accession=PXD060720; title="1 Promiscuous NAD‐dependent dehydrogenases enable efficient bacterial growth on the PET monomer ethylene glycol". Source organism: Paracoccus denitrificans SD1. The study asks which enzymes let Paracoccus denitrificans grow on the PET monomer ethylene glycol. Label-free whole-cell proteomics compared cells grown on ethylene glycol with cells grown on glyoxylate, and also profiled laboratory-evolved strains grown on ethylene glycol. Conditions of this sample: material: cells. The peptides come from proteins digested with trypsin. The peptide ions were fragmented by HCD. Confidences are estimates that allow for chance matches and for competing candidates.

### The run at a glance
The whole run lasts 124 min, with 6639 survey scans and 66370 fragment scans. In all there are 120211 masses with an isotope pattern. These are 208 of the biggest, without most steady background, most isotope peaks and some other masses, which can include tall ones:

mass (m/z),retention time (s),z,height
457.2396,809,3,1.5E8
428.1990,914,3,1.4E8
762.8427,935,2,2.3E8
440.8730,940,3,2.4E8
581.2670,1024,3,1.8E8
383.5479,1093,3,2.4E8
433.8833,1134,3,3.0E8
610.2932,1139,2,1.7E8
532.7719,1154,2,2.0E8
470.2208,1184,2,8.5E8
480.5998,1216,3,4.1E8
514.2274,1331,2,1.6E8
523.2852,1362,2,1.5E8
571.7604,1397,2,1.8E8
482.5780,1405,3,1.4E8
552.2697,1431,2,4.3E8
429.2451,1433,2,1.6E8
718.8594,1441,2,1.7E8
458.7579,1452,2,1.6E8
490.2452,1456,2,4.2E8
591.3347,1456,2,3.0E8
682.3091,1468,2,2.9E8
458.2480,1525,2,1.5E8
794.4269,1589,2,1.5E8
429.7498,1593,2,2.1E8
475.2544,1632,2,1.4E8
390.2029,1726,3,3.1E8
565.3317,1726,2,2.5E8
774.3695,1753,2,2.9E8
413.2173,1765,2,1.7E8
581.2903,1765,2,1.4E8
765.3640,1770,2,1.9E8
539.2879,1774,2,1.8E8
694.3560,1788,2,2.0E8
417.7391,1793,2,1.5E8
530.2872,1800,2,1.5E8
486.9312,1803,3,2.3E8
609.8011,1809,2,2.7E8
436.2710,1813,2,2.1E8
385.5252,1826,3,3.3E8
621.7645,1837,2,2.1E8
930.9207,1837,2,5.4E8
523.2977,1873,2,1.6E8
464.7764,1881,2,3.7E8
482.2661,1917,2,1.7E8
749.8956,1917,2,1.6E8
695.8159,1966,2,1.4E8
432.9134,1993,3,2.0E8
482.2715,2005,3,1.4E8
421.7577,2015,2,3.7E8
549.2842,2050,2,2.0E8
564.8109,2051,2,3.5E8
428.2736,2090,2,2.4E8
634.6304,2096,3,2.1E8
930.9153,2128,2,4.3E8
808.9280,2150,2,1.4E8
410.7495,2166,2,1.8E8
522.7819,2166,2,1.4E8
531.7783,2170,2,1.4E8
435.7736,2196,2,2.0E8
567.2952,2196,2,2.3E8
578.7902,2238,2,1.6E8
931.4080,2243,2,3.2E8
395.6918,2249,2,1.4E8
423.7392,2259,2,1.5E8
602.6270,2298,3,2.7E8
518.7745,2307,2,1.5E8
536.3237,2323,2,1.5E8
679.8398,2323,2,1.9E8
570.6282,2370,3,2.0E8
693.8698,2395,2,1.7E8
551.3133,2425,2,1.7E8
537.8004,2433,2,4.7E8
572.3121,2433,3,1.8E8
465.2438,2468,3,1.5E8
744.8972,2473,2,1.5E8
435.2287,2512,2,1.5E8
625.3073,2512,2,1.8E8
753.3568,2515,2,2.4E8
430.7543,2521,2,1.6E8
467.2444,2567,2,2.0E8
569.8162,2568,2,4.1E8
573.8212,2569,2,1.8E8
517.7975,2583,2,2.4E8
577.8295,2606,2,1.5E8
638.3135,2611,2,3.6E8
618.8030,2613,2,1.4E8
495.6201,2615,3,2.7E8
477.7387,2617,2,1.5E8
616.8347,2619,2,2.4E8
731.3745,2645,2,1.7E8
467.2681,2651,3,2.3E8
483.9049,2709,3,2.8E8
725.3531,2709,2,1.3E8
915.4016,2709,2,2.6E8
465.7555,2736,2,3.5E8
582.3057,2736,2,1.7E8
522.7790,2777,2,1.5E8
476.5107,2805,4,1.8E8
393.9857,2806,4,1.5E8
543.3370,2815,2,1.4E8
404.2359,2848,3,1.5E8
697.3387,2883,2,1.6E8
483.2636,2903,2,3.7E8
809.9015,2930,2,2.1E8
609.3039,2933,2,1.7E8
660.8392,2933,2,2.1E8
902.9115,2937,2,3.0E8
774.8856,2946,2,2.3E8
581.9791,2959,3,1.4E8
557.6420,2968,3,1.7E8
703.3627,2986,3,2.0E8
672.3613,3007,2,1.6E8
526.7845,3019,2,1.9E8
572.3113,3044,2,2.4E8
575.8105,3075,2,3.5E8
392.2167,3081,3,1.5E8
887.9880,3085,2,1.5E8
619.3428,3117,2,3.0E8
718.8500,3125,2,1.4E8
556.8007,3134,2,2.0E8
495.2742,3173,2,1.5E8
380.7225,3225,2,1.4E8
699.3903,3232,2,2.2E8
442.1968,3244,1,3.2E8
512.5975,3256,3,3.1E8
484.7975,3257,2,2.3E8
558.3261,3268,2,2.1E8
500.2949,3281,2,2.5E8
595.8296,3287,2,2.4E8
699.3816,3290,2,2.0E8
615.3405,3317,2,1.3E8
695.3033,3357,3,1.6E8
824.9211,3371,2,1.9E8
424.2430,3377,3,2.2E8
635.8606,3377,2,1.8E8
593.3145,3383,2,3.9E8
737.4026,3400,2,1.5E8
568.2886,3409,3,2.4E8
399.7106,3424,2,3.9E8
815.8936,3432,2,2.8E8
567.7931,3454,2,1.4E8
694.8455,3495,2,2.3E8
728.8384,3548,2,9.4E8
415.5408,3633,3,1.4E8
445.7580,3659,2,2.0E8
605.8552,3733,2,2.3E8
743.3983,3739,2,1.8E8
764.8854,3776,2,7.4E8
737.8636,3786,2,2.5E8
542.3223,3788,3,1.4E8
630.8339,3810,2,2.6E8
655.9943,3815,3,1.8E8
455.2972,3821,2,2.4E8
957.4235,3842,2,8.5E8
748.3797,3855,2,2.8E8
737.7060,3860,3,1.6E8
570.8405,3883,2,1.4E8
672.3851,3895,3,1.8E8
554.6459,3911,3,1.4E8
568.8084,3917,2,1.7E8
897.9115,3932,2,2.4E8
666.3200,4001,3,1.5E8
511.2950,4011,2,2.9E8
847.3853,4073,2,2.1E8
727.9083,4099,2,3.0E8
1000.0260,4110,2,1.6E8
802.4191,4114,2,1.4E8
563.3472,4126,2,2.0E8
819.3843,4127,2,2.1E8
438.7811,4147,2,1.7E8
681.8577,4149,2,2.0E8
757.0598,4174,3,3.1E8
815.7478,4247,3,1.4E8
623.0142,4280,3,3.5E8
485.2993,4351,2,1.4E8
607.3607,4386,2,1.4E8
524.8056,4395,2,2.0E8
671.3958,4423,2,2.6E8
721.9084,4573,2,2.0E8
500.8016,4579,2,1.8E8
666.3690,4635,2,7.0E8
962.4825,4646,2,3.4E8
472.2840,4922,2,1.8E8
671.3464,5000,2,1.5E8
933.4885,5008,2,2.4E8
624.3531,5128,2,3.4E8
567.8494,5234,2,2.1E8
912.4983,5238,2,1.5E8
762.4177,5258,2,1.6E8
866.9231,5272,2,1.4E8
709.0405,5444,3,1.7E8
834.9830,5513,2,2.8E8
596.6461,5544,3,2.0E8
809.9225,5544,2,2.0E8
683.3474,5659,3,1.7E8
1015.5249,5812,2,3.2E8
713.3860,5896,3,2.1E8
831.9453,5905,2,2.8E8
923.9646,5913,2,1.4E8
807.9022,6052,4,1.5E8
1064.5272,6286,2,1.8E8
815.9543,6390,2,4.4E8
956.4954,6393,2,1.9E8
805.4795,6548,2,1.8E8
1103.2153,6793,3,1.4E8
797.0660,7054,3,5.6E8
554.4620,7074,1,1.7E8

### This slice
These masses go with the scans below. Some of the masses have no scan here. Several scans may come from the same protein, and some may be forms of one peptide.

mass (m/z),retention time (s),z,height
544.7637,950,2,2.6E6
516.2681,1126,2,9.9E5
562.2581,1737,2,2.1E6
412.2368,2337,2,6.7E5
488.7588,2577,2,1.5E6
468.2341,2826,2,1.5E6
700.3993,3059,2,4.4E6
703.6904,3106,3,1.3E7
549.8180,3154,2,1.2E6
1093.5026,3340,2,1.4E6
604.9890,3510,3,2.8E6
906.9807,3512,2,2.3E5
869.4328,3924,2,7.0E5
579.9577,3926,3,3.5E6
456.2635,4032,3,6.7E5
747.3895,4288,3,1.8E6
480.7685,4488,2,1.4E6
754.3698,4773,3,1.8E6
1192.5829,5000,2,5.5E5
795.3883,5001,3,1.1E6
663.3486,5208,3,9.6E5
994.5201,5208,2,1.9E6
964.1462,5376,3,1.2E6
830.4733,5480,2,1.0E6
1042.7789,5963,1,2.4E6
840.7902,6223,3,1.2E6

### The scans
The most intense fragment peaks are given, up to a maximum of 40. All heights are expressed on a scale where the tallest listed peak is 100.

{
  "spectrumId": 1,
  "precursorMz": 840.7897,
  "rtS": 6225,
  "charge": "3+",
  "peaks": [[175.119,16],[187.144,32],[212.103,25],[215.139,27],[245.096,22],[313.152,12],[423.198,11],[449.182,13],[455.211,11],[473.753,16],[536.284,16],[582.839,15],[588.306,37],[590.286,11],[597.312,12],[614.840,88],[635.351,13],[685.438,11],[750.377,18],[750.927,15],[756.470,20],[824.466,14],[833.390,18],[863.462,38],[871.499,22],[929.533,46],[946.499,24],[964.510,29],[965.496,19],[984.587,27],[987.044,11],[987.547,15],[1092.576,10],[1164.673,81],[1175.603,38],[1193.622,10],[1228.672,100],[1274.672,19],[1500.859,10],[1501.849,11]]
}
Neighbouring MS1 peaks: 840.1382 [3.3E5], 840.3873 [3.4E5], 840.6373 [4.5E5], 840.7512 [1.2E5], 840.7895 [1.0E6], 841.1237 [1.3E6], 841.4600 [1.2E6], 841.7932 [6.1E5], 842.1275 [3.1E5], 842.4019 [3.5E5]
Annotation: y1 175.119; LT-CO internal 187.144; LT internal 215.139; PM[+15.9949] internal 245.096; b9-NH3^2+ 473.753; y11-CH4SO^2+ 582.839; b11-NH3^2+ 588.306; y11^2+ 614.840; y6 685.438; y7 756.470; y8 871.499; b9-NH3 946.499; y9 984.587; y11-CH4SO 1164.673; b11-NH3 1175.603; y11 1228.672; b12-NH3 1274.672
Candidate: NGIHIVDLTQTVPM[+15.9949]LDAALQVVR with an M+1 precursor - probable, 90%
From: Small ribosomal subunit protein uS2 (rpsB, A1B8E9)

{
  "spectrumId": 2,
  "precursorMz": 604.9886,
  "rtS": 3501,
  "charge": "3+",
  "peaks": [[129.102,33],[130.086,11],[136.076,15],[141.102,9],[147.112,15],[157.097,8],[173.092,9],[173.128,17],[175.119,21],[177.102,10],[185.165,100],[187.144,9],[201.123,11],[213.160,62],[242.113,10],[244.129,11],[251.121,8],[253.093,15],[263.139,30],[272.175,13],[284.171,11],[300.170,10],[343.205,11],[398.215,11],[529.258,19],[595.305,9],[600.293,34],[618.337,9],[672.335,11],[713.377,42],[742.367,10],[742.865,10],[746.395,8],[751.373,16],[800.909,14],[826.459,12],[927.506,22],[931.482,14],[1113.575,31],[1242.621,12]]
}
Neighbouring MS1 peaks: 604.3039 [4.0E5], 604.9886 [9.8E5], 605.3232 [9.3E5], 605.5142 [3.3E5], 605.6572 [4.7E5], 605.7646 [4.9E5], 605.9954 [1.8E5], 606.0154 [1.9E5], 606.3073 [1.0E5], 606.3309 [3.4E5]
Annotation: y1-H2O 129.102; y1-NH3 130.086; y1 147.112; VG internal 157.097; a2 185.165; b2 213.160; y2 284.171; y3 398.215; y4 529.258; y5 600.293; y12^2+ 672.335; y6 713.377; y14-H2O^2+ 742.367; y14-NH3^2+ 742.865; y14^2+ 751.373; y15^2+ 800.909; y7 826.459; y8 927.506; y10 1113.575; y11 1242.621
Candidate: VLVGTTEGETILAMNHK - confident, 99%
From: Extracellular solute-binding protein, family 5 (Pden_0810, A1B078)

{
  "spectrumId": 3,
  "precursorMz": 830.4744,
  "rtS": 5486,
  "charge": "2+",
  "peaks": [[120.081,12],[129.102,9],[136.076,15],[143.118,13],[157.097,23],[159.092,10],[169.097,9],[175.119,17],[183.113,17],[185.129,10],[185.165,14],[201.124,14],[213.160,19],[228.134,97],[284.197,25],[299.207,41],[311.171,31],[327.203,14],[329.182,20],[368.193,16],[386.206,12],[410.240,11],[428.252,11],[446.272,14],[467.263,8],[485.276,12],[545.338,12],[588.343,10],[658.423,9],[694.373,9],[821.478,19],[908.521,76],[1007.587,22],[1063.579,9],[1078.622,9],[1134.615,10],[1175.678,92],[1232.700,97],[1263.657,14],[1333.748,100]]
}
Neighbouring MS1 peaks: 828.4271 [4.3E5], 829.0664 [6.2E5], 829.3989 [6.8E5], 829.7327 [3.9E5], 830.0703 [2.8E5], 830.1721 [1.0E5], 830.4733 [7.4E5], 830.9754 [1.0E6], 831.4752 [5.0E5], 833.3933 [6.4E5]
Annotation: a2 129.102; imm(Y) 136.076; b2 157.097; PA internal 169.097; y1 175.119; VT-H2O internal 183.113; AI internal 185.129; LV-CO internal 185.165; VT internal 201.124; LV internal 213.160; b3 228.134; a4 299.207; b4 327.203; GAVT internal 329.182; b5-H2O 410.240; b5 428.252; y4 446.272; b6-H2O 467.263; b6 485.276; y5 545.338; y11^2+ 588.343; y6 658.423; y8 908.521; y9 1007.587; y10 1078.622; y11 1175.678; y12 1232.700; y13 1333.748
Candidate: VGAVTGPAVSYLVSAIR - confident, 99%
From: Transcriptional regulator, LysR family (Pden_4248, A1B9W8)

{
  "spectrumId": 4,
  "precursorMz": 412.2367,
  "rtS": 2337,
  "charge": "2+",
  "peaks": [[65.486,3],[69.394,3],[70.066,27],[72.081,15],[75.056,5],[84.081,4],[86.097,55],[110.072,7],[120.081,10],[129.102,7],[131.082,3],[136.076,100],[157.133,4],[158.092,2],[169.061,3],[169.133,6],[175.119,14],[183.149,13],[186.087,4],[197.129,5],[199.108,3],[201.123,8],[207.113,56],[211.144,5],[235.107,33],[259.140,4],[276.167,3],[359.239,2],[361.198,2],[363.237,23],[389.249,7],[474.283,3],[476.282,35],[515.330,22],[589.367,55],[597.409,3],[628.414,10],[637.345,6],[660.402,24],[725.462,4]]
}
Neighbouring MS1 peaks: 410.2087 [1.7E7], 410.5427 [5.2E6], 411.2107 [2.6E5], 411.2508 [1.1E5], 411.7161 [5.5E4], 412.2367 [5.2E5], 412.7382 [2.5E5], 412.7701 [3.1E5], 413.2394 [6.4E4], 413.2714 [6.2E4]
Annotation: imm(L/I) 86.097; imm(Y) 136.076; y1-NH3 158.092; y1 175.119; LS internal 201.123; a2 207.113; b2 235.107; y2-NH3 259.140; y2 276.167; y3 389.249; y4 476.282; y5 589.367; y6 660.402
Candidate: YALSLTR - confident, 99%
From: RNA polymerase, sigma-24 subunit, ECF subfamily (Pden_4558, A1BAS7)

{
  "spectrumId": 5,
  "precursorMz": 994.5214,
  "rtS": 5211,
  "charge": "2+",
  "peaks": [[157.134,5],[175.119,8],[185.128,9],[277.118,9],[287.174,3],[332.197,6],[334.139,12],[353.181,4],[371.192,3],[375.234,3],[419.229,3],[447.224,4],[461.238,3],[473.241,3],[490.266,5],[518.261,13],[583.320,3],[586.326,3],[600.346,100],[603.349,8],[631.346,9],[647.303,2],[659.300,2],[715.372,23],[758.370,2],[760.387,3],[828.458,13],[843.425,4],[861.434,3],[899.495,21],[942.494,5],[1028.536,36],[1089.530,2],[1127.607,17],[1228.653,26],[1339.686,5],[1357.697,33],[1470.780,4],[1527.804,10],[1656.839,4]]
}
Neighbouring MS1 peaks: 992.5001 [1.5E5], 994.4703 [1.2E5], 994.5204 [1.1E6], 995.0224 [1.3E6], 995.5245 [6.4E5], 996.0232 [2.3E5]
Annotation: a2 157.134; y1 175.119; b2 185.128; FE internal 277.118; b3 332.197; FEG internal 334.139; y3 375.234; LFEG internal 447.224; b4 461.238; a5 490.266; b5 518.261; y5-NH3 583.320; y5 600.346; a6 603.349; b6 631.346; y6 715.372; b7 760.387; y7 828.458; b8-H2O 843.425; b8 861.434; y8 899.495; b9-H2O 942.494; y9 1028.536; y10 1127.607; y11 1228.653; y12-H2O 1339.686; y12 1357.697; y13 1470.780; y14 1527.804; y15 1656.839
Candidate: ALFEGIETVEAIDPQTVR - confident, 99%
From: Extracellular solute-binding protein, family 5 (Pden_0810, A1B078)

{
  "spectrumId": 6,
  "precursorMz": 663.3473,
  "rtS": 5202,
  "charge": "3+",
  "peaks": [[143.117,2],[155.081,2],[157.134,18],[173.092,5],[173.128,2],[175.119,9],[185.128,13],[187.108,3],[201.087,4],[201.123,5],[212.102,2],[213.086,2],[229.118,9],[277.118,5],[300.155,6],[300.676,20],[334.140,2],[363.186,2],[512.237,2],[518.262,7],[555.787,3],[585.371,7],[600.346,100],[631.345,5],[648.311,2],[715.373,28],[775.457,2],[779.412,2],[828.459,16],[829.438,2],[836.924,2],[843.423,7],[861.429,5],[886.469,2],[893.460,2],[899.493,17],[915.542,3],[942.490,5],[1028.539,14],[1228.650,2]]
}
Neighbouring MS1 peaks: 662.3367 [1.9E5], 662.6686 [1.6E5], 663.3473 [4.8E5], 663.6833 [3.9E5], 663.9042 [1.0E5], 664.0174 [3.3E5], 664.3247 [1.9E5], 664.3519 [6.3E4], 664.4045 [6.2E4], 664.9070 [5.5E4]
Same neutral mass as scan 5, in a different charge state and at about the same time. Recurring here: that scan's b8, y1, y5, y6, y7, y8, y9 and y11.
Annotation: a2 157.134; EA-CO internal 173.092; TV-CO internal 173.128; y1 175.119; b2 185.128; EA internal 201.087; TV internal 201.123; DP internal 213.086; VE internal 229.118; FE internal 277.118; EGI internal 300.155; y5^2+ 300.676; FEG internal 334.140; b5 518.262; y10-NH3^2+ 555.787; y5 600.346; b6 631.345; y6 715.373; y7 828.459; b8-H2O 843.423; b8 861.429; y16-H2O^2+ 893.460; y8 899.493; b9-H2O 942.490; y9 1028.539; y11 1228.650
Candidate: ALFEGIETVEAIDPQTVR - confident, 99%
From: Extracellular solute-binding protein, family 5 (Pden_0810, A1B078)

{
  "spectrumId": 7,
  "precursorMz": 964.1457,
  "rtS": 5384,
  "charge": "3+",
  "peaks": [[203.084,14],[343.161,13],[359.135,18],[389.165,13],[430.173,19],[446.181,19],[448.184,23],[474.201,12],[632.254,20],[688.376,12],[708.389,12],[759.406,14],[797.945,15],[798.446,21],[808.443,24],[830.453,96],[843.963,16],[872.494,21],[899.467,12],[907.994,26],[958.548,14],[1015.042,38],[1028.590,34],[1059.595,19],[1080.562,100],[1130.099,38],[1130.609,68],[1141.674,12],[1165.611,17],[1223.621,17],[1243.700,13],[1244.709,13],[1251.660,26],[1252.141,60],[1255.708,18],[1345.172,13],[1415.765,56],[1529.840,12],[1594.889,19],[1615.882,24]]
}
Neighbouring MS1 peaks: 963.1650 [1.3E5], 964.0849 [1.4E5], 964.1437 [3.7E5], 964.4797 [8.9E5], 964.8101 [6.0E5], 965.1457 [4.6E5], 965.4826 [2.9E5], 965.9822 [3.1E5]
Annotation: b2 203.084; VDQ internal 343.161; WGD internal 359.135; b3 389.165; AWGD internal 430.173; b4 446.181; MVDQ internal 474.201; b6 632.254; y14^2+ 708.389; y16^2+ 808.443; y8 830.453; y17^2+ 843.963; y18^2+ 907.994; y9 958.548; y20^2+ 1015.042; y10 1059.595; y21^2+ 1080.562; y22^2+ 1130.099; y22^2+ isotope 1130.609; y23^2+ 1165.611; y14 1415.765; y16 1615.882
Candidate: MAWGDAVMVDQASIGDIATKPVGTGPFR - confident, 99%
From: Extracellular solute-binding protein, family 5 (Pden_0810, A1B078)

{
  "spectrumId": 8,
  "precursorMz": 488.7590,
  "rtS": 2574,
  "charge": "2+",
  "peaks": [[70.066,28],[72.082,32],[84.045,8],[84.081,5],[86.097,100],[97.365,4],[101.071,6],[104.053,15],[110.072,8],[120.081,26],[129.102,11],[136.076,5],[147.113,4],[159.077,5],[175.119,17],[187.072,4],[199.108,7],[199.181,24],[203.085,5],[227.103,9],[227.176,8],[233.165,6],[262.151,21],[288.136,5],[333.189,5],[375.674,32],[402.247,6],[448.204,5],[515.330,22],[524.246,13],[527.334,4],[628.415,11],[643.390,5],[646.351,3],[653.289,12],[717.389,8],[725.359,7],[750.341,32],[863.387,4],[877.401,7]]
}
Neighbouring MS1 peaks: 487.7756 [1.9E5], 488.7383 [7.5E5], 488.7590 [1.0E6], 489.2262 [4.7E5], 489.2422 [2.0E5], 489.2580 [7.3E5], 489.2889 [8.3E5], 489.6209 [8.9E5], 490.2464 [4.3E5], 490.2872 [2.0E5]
Annotation: imm(P) 70.066; imm(E-H2O) 84.045; imm(L/I) 86.097; imm(F) 120.081; y1 175.119; PE-CO internal 199.108; a2 199.181; PE internal 227.103; b2 227.176; y2 262.151; y6^2+ 375.674; y4 524.246; y5 653.289; y6 750.341
Candidate: ILPEFDSR - confident, 99%
From: Transcriptional regulator, LysR family (Pden_4248, A1B9W8)
Probable co-eluting peptide: KPQDQQIILLNR [z=3] - y3 402.247; y4 515.330; y5 628.415; b6 725.359

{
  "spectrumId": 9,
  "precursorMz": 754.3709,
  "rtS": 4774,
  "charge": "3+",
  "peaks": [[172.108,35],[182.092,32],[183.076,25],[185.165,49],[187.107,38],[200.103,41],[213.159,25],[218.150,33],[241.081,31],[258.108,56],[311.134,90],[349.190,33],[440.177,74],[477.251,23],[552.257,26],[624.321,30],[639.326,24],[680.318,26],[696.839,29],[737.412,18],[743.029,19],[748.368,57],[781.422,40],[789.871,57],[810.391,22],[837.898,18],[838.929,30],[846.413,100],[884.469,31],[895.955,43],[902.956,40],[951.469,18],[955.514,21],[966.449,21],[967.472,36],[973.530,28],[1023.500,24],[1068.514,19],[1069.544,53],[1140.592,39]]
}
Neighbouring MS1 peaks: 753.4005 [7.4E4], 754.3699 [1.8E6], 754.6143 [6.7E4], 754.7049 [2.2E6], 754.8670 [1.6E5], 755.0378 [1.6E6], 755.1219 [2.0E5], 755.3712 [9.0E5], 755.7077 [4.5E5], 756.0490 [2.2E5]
Annotation: a2 172.108; b2-H2O 182.092; b2-NH3 183.076; b2 200.103; y2 218.150; QE internal 258.108; b3-NH3 311.134; y3 349.190; b4-NH3 440.177; y4 477.251; b10-H2O^2+ 552.257; y5 624.321; y11^2+ 639.326; b13-H2O^2+ 680.318; y12^2+ 696.839; precursor-H2O^3+ 748.368; y14^2+ 789.871; b15-H2O^2+ 810.391; y15-NH3^2+ 837.898; y15^2+ 846.413; y7 884.469; y16^2+ 902.956; y8 955.514; b9-H2O 966.449; y17^2+ 967.472; y9 1069.544; y10 1140.592
Candidate: QAQEILADDHANAFLFQMAK - confident, 99%
From: Extracellular solute-binding protein, family 5 (Pden_0810, A1B078)

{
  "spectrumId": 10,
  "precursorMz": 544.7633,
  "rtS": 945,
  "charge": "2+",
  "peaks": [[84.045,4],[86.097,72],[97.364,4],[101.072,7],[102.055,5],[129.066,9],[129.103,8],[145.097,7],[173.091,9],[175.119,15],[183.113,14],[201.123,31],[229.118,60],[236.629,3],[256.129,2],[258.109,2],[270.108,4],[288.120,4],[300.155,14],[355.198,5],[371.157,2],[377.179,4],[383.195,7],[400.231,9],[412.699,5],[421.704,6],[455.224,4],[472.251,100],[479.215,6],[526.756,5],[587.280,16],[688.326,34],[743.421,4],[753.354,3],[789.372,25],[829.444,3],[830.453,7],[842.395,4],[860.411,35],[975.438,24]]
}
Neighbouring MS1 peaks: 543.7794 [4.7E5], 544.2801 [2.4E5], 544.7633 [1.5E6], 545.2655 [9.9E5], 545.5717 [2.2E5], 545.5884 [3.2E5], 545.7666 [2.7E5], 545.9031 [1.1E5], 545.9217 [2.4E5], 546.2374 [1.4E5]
Annotation: imm(E-H2O) 84.045; imm(L/I) 86.097; imm(E) 102.055; AT-CO internal 145.097; AT internal 173.091; y1 175.119; a2 201.123; b2 229.118; DAT-H2O internal 270.108; DAT internal 288.120; b3 300.155; b4-H2O 383.195; y8-H2O^2+ 421.704; y4-NH3 455.224; y4 472.251; y9-H2O^2+ 479.215; y5 587.280; y6 688.326; y7 789.372; y8-H2O 842.395; y8 860.411; y9 975.438
Candidate: LDATTDPAER - confident, 99%
From: Extracellular solute-binding protein, family 5 (Pden_0810, A1B078)

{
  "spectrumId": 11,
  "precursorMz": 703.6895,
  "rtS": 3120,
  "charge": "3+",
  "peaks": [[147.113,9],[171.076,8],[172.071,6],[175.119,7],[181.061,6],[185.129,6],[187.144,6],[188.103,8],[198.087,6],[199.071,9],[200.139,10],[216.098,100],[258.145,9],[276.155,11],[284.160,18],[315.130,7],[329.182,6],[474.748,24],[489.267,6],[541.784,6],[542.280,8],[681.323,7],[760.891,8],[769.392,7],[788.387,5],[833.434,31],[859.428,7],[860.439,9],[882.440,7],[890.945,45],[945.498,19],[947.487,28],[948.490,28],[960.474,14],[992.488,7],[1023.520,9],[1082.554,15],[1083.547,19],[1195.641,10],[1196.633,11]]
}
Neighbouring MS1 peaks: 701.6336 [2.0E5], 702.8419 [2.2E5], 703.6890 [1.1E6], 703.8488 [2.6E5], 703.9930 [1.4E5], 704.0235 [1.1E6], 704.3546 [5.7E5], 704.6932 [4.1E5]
Annotation: -
Candidate: unknown

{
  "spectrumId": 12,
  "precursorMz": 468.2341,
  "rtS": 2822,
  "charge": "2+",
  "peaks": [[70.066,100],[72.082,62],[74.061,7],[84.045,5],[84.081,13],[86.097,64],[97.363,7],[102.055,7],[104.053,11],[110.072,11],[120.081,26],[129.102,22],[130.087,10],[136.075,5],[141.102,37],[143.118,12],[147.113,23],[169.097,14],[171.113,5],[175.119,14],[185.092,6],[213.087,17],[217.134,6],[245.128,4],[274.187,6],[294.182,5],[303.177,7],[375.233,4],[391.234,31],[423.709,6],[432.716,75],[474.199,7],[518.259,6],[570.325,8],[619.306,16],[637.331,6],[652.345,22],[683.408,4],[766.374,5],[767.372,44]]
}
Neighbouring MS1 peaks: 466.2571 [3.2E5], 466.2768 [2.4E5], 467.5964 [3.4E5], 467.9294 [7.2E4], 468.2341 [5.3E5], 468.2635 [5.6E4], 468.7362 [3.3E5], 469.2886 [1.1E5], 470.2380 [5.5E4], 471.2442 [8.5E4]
Annotation: imm(P) 70.066; imm(K-NH3) 84.081; imm(F) 120.081; y1-H2O 129.102; y1-NH3 130.087; a2 141.102; y1 147.113; b2 169.097; PD-CO internal 185.092; PD internal 213.087; FP-CO internal 217.134; FP internal 245.128; y2 294.182; y3 391.234; y8-H2O^2+ 423.709; y8^2+ 432.716; PDGGF internal 474.199; y6 652.345; y7 767.372
Candidate: APDGGFPFK - confident, 99%
From: Extracellular solute-binding protein, family 5 (Pden_0810, A1B078)

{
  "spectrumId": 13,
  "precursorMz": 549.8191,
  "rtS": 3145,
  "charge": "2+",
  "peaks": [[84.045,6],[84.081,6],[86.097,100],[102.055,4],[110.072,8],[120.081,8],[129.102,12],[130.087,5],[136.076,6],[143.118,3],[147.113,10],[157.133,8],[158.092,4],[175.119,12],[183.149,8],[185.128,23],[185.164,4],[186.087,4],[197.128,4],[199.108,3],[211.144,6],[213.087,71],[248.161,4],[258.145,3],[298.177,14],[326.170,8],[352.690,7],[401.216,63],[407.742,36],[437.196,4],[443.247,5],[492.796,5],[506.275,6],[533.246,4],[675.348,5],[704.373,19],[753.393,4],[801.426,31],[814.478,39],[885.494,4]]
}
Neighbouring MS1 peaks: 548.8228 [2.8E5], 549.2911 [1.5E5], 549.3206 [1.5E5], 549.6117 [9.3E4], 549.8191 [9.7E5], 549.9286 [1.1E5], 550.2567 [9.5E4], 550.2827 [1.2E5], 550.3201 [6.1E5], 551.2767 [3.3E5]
Annotation: imm(L/I) 86.097; imm(Y) 136.076; a2 157.133; y1-NH3 158.092; y1 175.119; LP-CO internal 183.149; b2 185.128; PT internal 199.108; LP internal 211.144; y6^2+ 352.690; y7^2+ 401.216; y4 506.275; y6 704.373; y7 801.426
Candidate: LALPPTPYAR - confident, 99%
From: Extracellular solute-binding protein, family 5 (Pden_0810, A1B078)

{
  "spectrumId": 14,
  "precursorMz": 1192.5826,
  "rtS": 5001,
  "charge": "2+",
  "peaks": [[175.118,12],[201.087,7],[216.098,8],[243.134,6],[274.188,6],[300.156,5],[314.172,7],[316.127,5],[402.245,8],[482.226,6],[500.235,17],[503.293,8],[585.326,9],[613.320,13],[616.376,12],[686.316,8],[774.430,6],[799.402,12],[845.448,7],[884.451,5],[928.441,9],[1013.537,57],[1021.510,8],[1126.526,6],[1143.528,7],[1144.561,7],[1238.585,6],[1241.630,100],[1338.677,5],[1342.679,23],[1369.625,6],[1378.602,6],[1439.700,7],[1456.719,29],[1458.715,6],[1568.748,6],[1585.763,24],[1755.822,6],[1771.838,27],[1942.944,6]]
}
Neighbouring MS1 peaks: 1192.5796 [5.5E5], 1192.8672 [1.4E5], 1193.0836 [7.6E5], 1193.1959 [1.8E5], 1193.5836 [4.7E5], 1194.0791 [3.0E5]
Annotation: y1 175.118; b2 201.087; NT internal 216.098; EI internal 243.134; y2 274.188; IEG internal 300.156; b3 314.172; WE internal 316.127; y3 402.245; b5-H2O 482.226; b5 500.235; y4 503.293; a6 585.326; b6 613.320; y5 616.376; b7 799.402; y7 845.448; b8 928.441; y9 1013.537; b10 1143.528; y11 1241.630; y12 1342.679; y13-NH3 1439.700; y13 1456.719; y14-NH3 1568.748; y14 1585.763; y15 1771.838
Candidate: AEIEGLWENTPMPANDLTQVR - confident, 99%
From: Extracellular solute-binding protein, family 5 (Pden_0810, A1B078)

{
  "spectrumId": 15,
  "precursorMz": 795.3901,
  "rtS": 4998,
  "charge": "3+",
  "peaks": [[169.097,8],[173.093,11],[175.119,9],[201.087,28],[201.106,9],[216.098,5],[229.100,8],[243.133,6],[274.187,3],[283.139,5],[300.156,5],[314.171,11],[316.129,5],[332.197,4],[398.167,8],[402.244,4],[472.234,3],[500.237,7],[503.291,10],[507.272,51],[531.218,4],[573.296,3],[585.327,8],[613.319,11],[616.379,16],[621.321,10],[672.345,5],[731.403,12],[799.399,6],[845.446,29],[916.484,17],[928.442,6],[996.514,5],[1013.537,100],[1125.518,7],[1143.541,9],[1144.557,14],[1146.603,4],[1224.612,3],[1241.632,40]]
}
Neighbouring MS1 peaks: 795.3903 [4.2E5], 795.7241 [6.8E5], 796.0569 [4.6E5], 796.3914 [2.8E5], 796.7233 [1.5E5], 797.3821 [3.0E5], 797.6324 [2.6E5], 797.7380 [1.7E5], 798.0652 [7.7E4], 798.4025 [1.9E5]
The same neutral mass as scan 14, at another charge and at about the same time. Recurring here: that scan's y1, y2, y3, y4, y5, y7, y9 and y11.
Annotation: PA internal 169.097; a2 173.093; y1 175.119; b2 201.087; PM-CO internal 201.106; NT internal 216.098; PM internal 229.100; EI internal 243.133; y2 274.187; PAN internal 283.139; IEG internal 300.156; b3 314.171; WE internal 316.129; PAND internal 398.167; y3 402.244; b5 500.237; y4 503.291; y9^2+ 507.272; WENT internal 531.218; a6 585.327; b6 613.319; y5 616.379; y11^2+ 621.321; y6 731.403; b7 799.399; y7 845.446; y8 916.484; b8 928.442; y9-NH3 996.514; y9 1013.537; b10-H2O 1125.518; b10 1143.541; y11-NH3 1224.612; y11 1241.632
Candidate: AEIEGLWENTPMPANDLTQVR - confident, 99%
From: Extracellular solute-binding protein, family 5 (Pden_0810, A1B078)

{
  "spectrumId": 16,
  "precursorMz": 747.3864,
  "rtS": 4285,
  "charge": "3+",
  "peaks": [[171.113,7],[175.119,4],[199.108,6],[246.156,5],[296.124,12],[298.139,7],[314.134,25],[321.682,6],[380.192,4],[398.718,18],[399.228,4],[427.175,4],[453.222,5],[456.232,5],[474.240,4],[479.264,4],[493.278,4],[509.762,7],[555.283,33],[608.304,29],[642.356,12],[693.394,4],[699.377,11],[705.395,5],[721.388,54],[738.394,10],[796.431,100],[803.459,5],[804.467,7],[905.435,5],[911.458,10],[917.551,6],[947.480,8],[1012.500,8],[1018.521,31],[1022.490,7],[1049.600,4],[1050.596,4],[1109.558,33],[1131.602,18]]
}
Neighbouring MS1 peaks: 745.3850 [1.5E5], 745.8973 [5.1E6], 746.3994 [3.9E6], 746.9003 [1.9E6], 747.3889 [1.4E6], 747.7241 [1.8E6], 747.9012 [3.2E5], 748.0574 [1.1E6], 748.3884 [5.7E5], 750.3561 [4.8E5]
Annotation: GL internal 171.113; y1 175.119; PT internal 199.108; y2 246.156; PTD-H2O internal 296.124; PEA internal 298.139; PTD internal 314.134; y6^2+ 321.682; IHE internal 380.192; y8^2+ 398.718; y9^2+ 456.232; b8^2+ 474.240; b4 479.264; IHEI internal 493.278; b9^2+ 509.762; y11^2+ 555.283; b5 608.304; y6 642.356; a6 693.394; y7 699.377; b6 721.388; y8 796.431; y9 911.458; b8 947.480; y10 1012.500; b9 1018.521; y11 1109.558; b10 1131.602
Candidate: IDIHEIPEALPTDPGPGLEAR - confident, 99%
From: RNA polymerase, sigma-24 subunit, ECF subfamily (Pden_4558, A1BAS7)

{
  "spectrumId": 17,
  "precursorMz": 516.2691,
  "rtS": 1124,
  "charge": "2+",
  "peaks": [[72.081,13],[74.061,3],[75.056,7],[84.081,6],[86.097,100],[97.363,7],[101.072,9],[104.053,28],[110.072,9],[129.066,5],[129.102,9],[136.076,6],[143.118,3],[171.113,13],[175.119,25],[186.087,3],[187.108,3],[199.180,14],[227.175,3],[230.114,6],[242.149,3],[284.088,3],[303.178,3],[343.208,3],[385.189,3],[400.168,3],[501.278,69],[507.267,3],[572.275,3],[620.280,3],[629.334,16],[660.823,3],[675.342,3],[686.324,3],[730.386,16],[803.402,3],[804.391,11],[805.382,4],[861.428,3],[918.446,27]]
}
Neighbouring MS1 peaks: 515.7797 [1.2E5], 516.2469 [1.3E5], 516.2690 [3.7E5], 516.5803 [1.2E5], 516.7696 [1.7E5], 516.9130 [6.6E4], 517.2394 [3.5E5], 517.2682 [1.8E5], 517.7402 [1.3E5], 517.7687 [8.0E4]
Annotation: imm(T) 74.061; imm(L/I) 86.097; imm(Q) 101.072; imm(M) 104.053; a2 143.118; b2 171.113; y1 175.119; TQ internal 230.114; b4-H2O 385.189; y5 501.278; precursor-H2O^2+ 507.267; y6 629.334; y7 730.386; y8 861.428; y9 918.446
Candidate: IGMTQPAASR - confident, 99%
From: Transcriptional regulator, LysR family (Pden_4248, A1B9W8)

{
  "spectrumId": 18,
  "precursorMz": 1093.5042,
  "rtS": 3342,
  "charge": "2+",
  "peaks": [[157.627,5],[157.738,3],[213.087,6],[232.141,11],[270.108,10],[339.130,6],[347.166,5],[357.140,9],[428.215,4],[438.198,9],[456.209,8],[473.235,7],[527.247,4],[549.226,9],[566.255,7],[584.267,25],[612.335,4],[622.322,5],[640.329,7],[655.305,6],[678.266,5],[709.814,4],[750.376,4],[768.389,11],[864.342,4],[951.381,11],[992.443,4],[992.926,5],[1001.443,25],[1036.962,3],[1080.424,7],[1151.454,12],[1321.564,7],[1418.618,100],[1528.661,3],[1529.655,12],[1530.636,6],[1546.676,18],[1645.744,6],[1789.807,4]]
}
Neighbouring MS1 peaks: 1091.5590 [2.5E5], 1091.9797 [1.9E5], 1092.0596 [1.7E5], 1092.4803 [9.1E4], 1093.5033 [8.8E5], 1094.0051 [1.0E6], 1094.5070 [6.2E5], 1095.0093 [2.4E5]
Annotation: PD internal 213.087; y2 232.141; PDG internal 270.108; y3 347.166; PDGS internal 357.140; PDGSV internal 456.209; y5 549.226; PDGSVQ internal 584.267; a7 612.335; b7-H2O 622.322; b7 640.329; y6 678.266; y13^2+ 709.814; b8-H2O 750.376; b8 768.389; y7 864.342; y8 951.381; y19-H2O^2+ 992.443; y19-NH3^2+ 992.926; y19^2+ 1001.443; y20^2+ 1036.962; y9 1080.424; y10 1151.454; y12 1321.564; y13 1418.618; y14-H2O 1528.661; y14-NH3 1529.655; y14 1546.676; y15 1645.744; y17 1789.807
Candidate: IAPDGSVQPGLAESWESDDGR - confident, 99%
From: Extracellular solute-binding protein, family 5 (Pden_0810, A1B078)

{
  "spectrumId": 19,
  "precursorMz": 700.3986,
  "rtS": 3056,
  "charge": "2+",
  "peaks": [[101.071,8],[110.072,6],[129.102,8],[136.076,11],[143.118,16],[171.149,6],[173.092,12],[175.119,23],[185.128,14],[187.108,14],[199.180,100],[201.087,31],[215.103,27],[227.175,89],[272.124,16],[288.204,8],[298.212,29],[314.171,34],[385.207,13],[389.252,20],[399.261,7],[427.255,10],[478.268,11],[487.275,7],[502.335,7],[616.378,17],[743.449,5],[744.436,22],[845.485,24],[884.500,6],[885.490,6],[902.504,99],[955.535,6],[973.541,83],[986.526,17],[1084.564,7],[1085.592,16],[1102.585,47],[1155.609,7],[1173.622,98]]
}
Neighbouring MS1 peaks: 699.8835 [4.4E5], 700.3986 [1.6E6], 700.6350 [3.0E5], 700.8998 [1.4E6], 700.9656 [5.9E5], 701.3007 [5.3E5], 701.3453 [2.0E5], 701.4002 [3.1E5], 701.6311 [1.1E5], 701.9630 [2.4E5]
Annotation: imm(Q) 101.071; AE-CO internal 173.092; y1 175.119; LA internal 185.128; a2 199.180; AE internal 201.087; b2 227.175; AEA internal 272.124; y2 288.204; b3 298.212; LAE internal 314.171; LAEA internal 385.207; y3 389.252; a4 399.261; b4 427.255; y9-H2O^2+ 478.268; y9^2+ 487.275; y4 502.335; y5 616.378; y6 744.436; y7 845.485; y8-H2O 884.500; y8 902.504; y9-H2O 955.535; y9 973.541; y10-H2O 1084.564; y10 1102.585; y11-H2O 1155.609; y11 1173.622
Candidate: LLAEAGTQNLTLR - confident, 99%
From: Extracellular solute-binding protein, family 5 (Pden_0810, A1B078)

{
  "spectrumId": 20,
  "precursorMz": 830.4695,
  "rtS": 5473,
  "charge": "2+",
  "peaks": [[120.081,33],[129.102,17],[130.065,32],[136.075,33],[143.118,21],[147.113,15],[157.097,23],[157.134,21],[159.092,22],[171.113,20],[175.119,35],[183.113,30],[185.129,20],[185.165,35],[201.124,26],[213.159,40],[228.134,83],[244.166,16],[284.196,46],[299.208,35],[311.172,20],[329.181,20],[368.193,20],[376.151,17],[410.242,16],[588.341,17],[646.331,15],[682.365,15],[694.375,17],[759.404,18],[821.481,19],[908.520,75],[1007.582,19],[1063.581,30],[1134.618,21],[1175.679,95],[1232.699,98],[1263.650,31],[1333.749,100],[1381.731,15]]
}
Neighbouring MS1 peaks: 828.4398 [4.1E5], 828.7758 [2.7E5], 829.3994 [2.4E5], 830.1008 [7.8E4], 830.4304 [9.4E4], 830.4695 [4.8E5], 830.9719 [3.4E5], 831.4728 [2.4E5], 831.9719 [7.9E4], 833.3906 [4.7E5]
Same precursor as scan 3 and at about the same time. Recurring here: that scan's b3, y1, y8, y9, y11, y11^2+, y12 and y13.
Annotation: a2 129.102; imm(Y) 136.075; AV-CO internal 143.118; b2 157.097; AI-CO internal 157.134; AV internal 171.113; y1 175.119; VT-H2O internal 183.113; AI internal 185.129; LV-CO internal 185.165; VT internal 201.124; LV internal 213.159; b3 228.134; GAVT internal 329.181; b5-H2O 410.242; y11^2+ 588.341; y7 821.481; y8 908.520; y9 1007.582; y11 1175.679; y12 1232.699; y13 1333.749
Candidate: VGAVTGPAVSYLVSAIR - probable, 90%
From: Transcriptional regulator, LysR family (Pden_4248, A1B9W8)

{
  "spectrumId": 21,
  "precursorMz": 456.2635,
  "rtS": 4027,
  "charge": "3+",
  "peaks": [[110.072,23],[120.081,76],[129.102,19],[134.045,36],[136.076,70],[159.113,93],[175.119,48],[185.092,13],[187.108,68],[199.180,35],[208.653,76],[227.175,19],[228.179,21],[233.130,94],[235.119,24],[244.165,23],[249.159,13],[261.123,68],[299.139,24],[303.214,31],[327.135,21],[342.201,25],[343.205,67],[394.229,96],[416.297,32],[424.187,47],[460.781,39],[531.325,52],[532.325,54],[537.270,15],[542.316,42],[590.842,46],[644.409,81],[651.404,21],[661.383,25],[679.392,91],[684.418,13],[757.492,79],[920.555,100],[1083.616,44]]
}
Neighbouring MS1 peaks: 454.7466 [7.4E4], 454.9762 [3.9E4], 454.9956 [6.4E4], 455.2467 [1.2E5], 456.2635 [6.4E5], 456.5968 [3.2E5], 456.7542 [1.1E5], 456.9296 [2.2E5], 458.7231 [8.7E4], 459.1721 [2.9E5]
Annotation: imm(Y) 136.076; a2 159.113; y1 175.119; SP internal 185.092; b2 187.108; LL-CO internal 199.180; y3^2+ 208.653; LL internal 227.175; PY-CO internal 233.130; PY internal 261.123; YY-CO internal 299.139; y2 303.214; YY internal 327.135; LLD internal 342.201; y9^3+ 394.229; y3 416.297; PYY internal 424.187; y7^2+ 460.781; y4 531.325; PYYL internal 537.270; y8^2+ 542.316; y9^2+ 590.842; y5 644.409; y6 757.492; y7 920.555; y8 1083.616
Candidate: VSPYYLLDLKR - confident, 99%
From: Transcriptional regulator, LysR family (Pden_4248, A1B9W8)

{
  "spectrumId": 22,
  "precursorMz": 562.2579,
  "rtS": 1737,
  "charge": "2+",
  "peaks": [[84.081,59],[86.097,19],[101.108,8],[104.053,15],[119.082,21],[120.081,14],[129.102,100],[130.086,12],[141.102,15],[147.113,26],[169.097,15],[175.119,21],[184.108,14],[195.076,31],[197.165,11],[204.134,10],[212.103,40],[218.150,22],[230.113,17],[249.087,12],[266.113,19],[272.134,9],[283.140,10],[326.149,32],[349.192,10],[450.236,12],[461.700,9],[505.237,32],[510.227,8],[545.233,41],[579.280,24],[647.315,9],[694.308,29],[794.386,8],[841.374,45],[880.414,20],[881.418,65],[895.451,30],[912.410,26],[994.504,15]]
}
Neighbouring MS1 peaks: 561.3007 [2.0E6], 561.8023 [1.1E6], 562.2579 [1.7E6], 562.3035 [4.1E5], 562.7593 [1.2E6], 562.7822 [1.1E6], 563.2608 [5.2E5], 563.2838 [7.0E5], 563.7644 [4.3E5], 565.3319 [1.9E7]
Annotation: imm(K-NH3) 84.081; imm(K) 101.108; imm(M) 104.053; imm(F) 120.081; y1-H2O 129.102; y1-NH3 130.086; PA-CO internal 141.102; y1 147.113; PA internal 169.097; a2 184.108; b2-NH3 195.076; b2 212.103; y2 218.150; b3-NH3 266.113; b3 283.140; y3 349.192; y4 450.236; y9^2+ 505.237; b5 545.233; y5 579.280; y6 694.308; y7 841.374; y8 912.410
Candidate: NPAFDETMAK - confident, 99%
From: Extracellular solute-binding protein, family 5 (Pden_0810, A1B078)

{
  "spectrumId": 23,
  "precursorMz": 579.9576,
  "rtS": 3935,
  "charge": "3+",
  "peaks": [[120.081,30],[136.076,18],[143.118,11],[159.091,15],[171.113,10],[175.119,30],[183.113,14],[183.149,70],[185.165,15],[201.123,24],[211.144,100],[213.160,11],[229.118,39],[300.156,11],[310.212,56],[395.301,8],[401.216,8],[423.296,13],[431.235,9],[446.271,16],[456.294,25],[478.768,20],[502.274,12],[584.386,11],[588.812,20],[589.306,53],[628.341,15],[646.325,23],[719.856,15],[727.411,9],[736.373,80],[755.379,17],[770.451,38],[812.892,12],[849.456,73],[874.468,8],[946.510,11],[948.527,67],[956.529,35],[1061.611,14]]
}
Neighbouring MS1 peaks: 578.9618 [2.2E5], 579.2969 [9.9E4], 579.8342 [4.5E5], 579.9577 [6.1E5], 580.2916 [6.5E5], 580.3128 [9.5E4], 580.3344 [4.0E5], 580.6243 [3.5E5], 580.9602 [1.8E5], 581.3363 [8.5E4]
Annotation: imm(F) 120.081; imm(Y) 136.076; imm(W) 159.091; y1 175.119; a2 201.123; b2 229.118; b3 300.156; y4 456.294; y8^2+ 478.768; y5 584.386; y10^2+ 588.812; y11^2+ 646.325; y12^2+ 719.856; y13^2+ 755.379; y7 770.451; y14^2+ 812.892; y8 956.529
Candidate: LDAFDGYWGEKPALR - confident, 99%
From: Extracellular solute-binding protein, family 5 (Pden_0810, A1B078)

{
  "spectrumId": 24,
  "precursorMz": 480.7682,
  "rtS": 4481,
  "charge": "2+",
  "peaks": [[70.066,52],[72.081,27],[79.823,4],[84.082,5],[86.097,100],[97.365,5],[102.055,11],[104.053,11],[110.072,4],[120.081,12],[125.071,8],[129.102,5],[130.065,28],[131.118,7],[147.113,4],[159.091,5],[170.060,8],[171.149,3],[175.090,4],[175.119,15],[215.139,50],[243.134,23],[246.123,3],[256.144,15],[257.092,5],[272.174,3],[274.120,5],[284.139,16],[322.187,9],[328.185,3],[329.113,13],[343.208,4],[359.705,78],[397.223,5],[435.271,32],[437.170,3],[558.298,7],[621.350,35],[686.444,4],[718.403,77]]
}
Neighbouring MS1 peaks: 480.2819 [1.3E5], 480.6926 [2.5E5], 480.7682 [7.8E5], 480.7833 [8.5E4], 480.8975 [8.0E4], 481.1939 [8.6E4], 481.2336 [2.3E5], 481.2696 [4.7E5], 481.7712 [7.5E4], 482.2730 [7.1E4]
Annotation: imm(P) 70.066; imm(L/I) 86.097; imm(E) 102.055; imm(F) 120.081; imm(W) 159.091; y1 175.119; a2 215.139; b2 243.134; PW-CO internal 256.144; PW internal 284.139; y2 322.187; y5^2+ 359.705; PWL internal 397.223; y3 435.271; y4 621.350; y5 718.403
Candidate: LEPWLFR - confident, 99%
From: RNA polymerase, sigma-24 subunit, ECF subfamily (Pden_4558, A1BAS7)

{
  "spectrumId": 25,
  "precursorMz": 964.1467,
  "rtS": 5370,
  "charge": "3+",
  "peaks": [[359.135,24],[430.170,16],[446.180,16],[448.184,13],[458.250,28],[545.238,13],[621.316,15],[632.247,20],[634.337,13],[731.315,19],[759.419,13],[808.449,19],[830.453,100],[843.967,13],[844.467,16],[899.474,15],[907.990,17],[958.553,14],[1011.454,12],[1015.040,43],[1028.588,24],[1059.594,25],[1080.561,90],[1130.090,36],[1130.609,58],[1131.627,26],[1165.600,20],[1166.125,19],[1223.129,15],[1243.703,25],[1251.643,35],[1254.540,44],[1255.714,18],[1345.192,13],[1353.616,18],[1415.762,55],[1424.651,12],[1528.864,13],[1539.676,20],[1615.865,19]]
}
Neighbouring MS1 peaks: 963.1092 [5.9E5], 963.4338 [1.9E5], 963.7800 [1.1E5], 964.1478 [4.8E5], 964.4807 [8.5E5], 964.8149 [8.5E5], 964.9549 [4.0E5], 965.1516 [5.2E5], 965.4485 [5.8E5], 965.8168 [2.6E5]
The same precursor as scan 7 and at about the same time. Shared peaks include that scan's y16, y16^2+, y17^2+, y18^2+, y20^2+, y21^2+, y22^2+ and y23^2+.
Annotation: WGD internal 359.135; AWGD internal 430.170; b4 446.180; b6 632.247; y6 634.337; b7 731.315; y16^2+ 808.449; y8 830.453; y17^2+ 843.967; y17^2+ isotope 844.467; y18-NH3^2+ 899.474; y18^2+ 907.990; y9 958.553; y20^2+ 1015.040; y10 1059.594; y21^2+ 1080.561; y22^2+ 1130.090; y23^2+ 1165.600; y24^2+ 1223.129; y12 1243.703; y25^2+ 1251.643; y14 1415.762; y15 1528.864; y16 1615.865
Candidate: MAWGDAVMVDQASIGDIATKPVGTGPFR - confident, 99%
From: Extracellular solute-binding protein, family 5 (Pden_0810, A1B078)
Probable co-eluting peptide: LLYDAVDQMQMYPWR [z=2] - y3 458.250; y4 621.316; y7 1011.454; y9 1254.540; y10 1353.616; y11 1424.651; y12 1539.676

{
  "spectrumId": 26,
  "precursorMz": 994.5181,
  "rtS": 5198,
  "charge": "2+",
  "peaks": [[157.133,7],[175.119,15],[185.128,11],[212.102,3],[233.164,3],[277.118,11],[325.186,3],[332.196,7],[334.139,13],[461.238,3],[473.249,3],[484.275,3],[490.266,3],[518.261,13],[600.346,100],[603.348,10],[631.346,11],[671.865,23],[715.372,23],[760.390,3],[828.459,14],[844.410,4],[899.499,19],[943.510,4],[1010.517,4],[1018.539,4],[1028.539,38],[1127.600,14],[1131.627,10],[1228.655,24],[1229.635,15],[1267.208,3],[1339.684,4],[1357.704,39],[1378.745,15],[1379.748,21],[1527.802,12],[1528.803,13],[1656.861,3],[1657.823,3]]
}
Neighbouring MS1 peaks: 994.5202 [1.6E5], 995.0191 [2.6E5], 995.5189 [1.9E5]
Same neutral mass as scan 6, at another charge and at about the same time. The peaks in common include that scan's b6, y1, y5, y6, y7, y8, y9 and y11.
Annotation: a2 157.133; y1 175.119; b2 185.128; FE internal 277.118; b3 332.196; FEG internal 334.139; b4 461.238; a5 490.266; b5 518.261; y5 600.346; a6 603.348; b6 631.346; y6 715.372; b7 760.390; y7 828.459; y8 899.499; y9-H2O 1010.517; y9 1028.539; y10 1127.600; y11 1228.655; y12-H2O 1339.684; y12 1357.704; y14 1527.802; y14 isotope 1528.803; y15 1656.861
Candidate: ALFEGIETVEAIDPQTVR - confident, 99%
From: Extracellular solute-binding protein, family 5 (Pden_0810, A1B078)

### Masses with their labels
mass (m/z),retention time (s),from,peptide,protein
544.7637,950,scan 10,LDATTDPAER,"Extracellular solute-binding protein, family 5 (A1B078)"
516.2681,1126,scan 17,IGMTQPAASR,"Transcriptional regulator, LysR family (A1B9W8)"
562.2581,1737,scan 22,NPAFDETMAK,"Extracellular solute-binding protein, family 5 (A1B078)"
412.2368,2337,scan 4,YALSLTR,"RNA polymerase, sigma-24 subunit, ECF subfamily (A1BAS7)"
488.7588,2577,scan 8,ILPEFDSR,"Transcriptional regulator, LysR family (A1B9W8)"
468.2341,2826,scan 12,APDGGFPFK,"Extracellular solute-binding protein, family 5 (A1B078)"
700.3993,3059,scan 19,LLAEAGTQNLTLR,"Extracellular solute-binding protein, family 5 (A1B078)"
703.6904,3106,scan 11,unknown,-
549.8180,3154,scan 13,LALPPTPYAR,"Extracellular solute-binding protein, family 5 (A1B078)"
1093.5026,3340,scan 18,IAPDGSVQPGLAESWESDDGR,"Extracellular solute-binding protein, family 5 (A1B078)"
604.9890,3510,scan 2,VLVGTTEGETILAMNHK,"Extracellular solute-binding protein, family 5 (A1B078)"
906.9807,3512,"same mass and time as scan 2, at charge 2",VLVGTTEGETILAMNHK,"Extracellular solute-binding protein, family 5 (A1B078)"
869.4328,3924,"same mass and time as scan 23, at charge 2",LDAFDGYWGEKPALR,"Extracellular solute-binding protein, family 5 (A1B078)"
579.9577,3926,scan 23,LDAFDGYWGEKPALR,"Extracellular solute-binding protein, family 5 (A1B078)"
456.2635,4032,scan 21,VSPYYLLDLKR,"Transcriptional regulator, LysR family (A1B9W8)"
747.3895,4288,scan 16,IDIHEIPEALPTDPGPGLEAR,"RNA polymerase, sigma-24 subunit, ECF subfamily (A1BAS7)"
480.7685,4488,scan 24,LEPWLFR,"RNA polymerase, sigma-24 subunit, ECF subfamily (A1BAS7)"
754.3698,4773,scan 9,QAQEILADDHANAFLFQMAK,"Extracellular solute-binding protein, family 5 (A1B078)"
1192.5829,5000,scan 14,AEIEGLWENTPMPANDLTQVR,"Extracellular solute-binding protein, family 5 (A1B078)"
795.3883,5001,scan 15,AEIEGLWENTPMPANDLTQVR,"Extracellular solute-binding protein, family 5 (A1B078)"
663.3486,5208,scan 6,ALFEGIETVEAIDPQTVR,"Extracellular solute-binding protein, family 5 (A1B078)"
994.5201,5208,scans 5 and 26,ALFEGIETVEAIDPQTVR,"Extracellular solute-binding protein, family 5 (A1B078)"
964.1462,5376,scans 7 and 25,MAWGDAVMVDQASIGDIATKPVGTGPFR,"Extracellular solute-binding protein, family 5 (A1B078)"
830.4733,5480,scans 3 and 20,VGAVTGPAVSYLVSAIR,"Transcriptional regulator, LysR family (A1B9W8)"
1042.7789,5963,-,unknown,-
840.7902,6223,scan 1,NGIHIVDLTQTVPM[+15.9949]LDAALQVVR with an M+1 precursor,rpsB

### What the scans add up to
- Scans 2, 5, 6, 7, 9, 10, 12, 13, 14, 15, 18, 19, 22, 23, 25 and 26: 12 peptides of Extracellular solute-binding protein, family 5 (Pden_0810, A1B078). These scans cover residues 62-82, 123-140, 145-181, 193-207, 252-268, 330-352, 416-435, 441-460 and 466-486 of its 489 residues.
- Scans 3, 8, 17, 20 and 21: 4 peptides of Transcriptional regulator, LysR family (Pden_4248, A1B9W8). These scans cover residues 34-43, 104-120, 157-164 and 280-290 of its 317 residues.
- Scans 4, 16 and 24: 3 peptides of RNA polymerase, sigma-24 subunit, ECF subfamily (Pden_4558, A1BAS7). These scans cover residues 19-25, 54-60 and 80-100 of its 163 residues.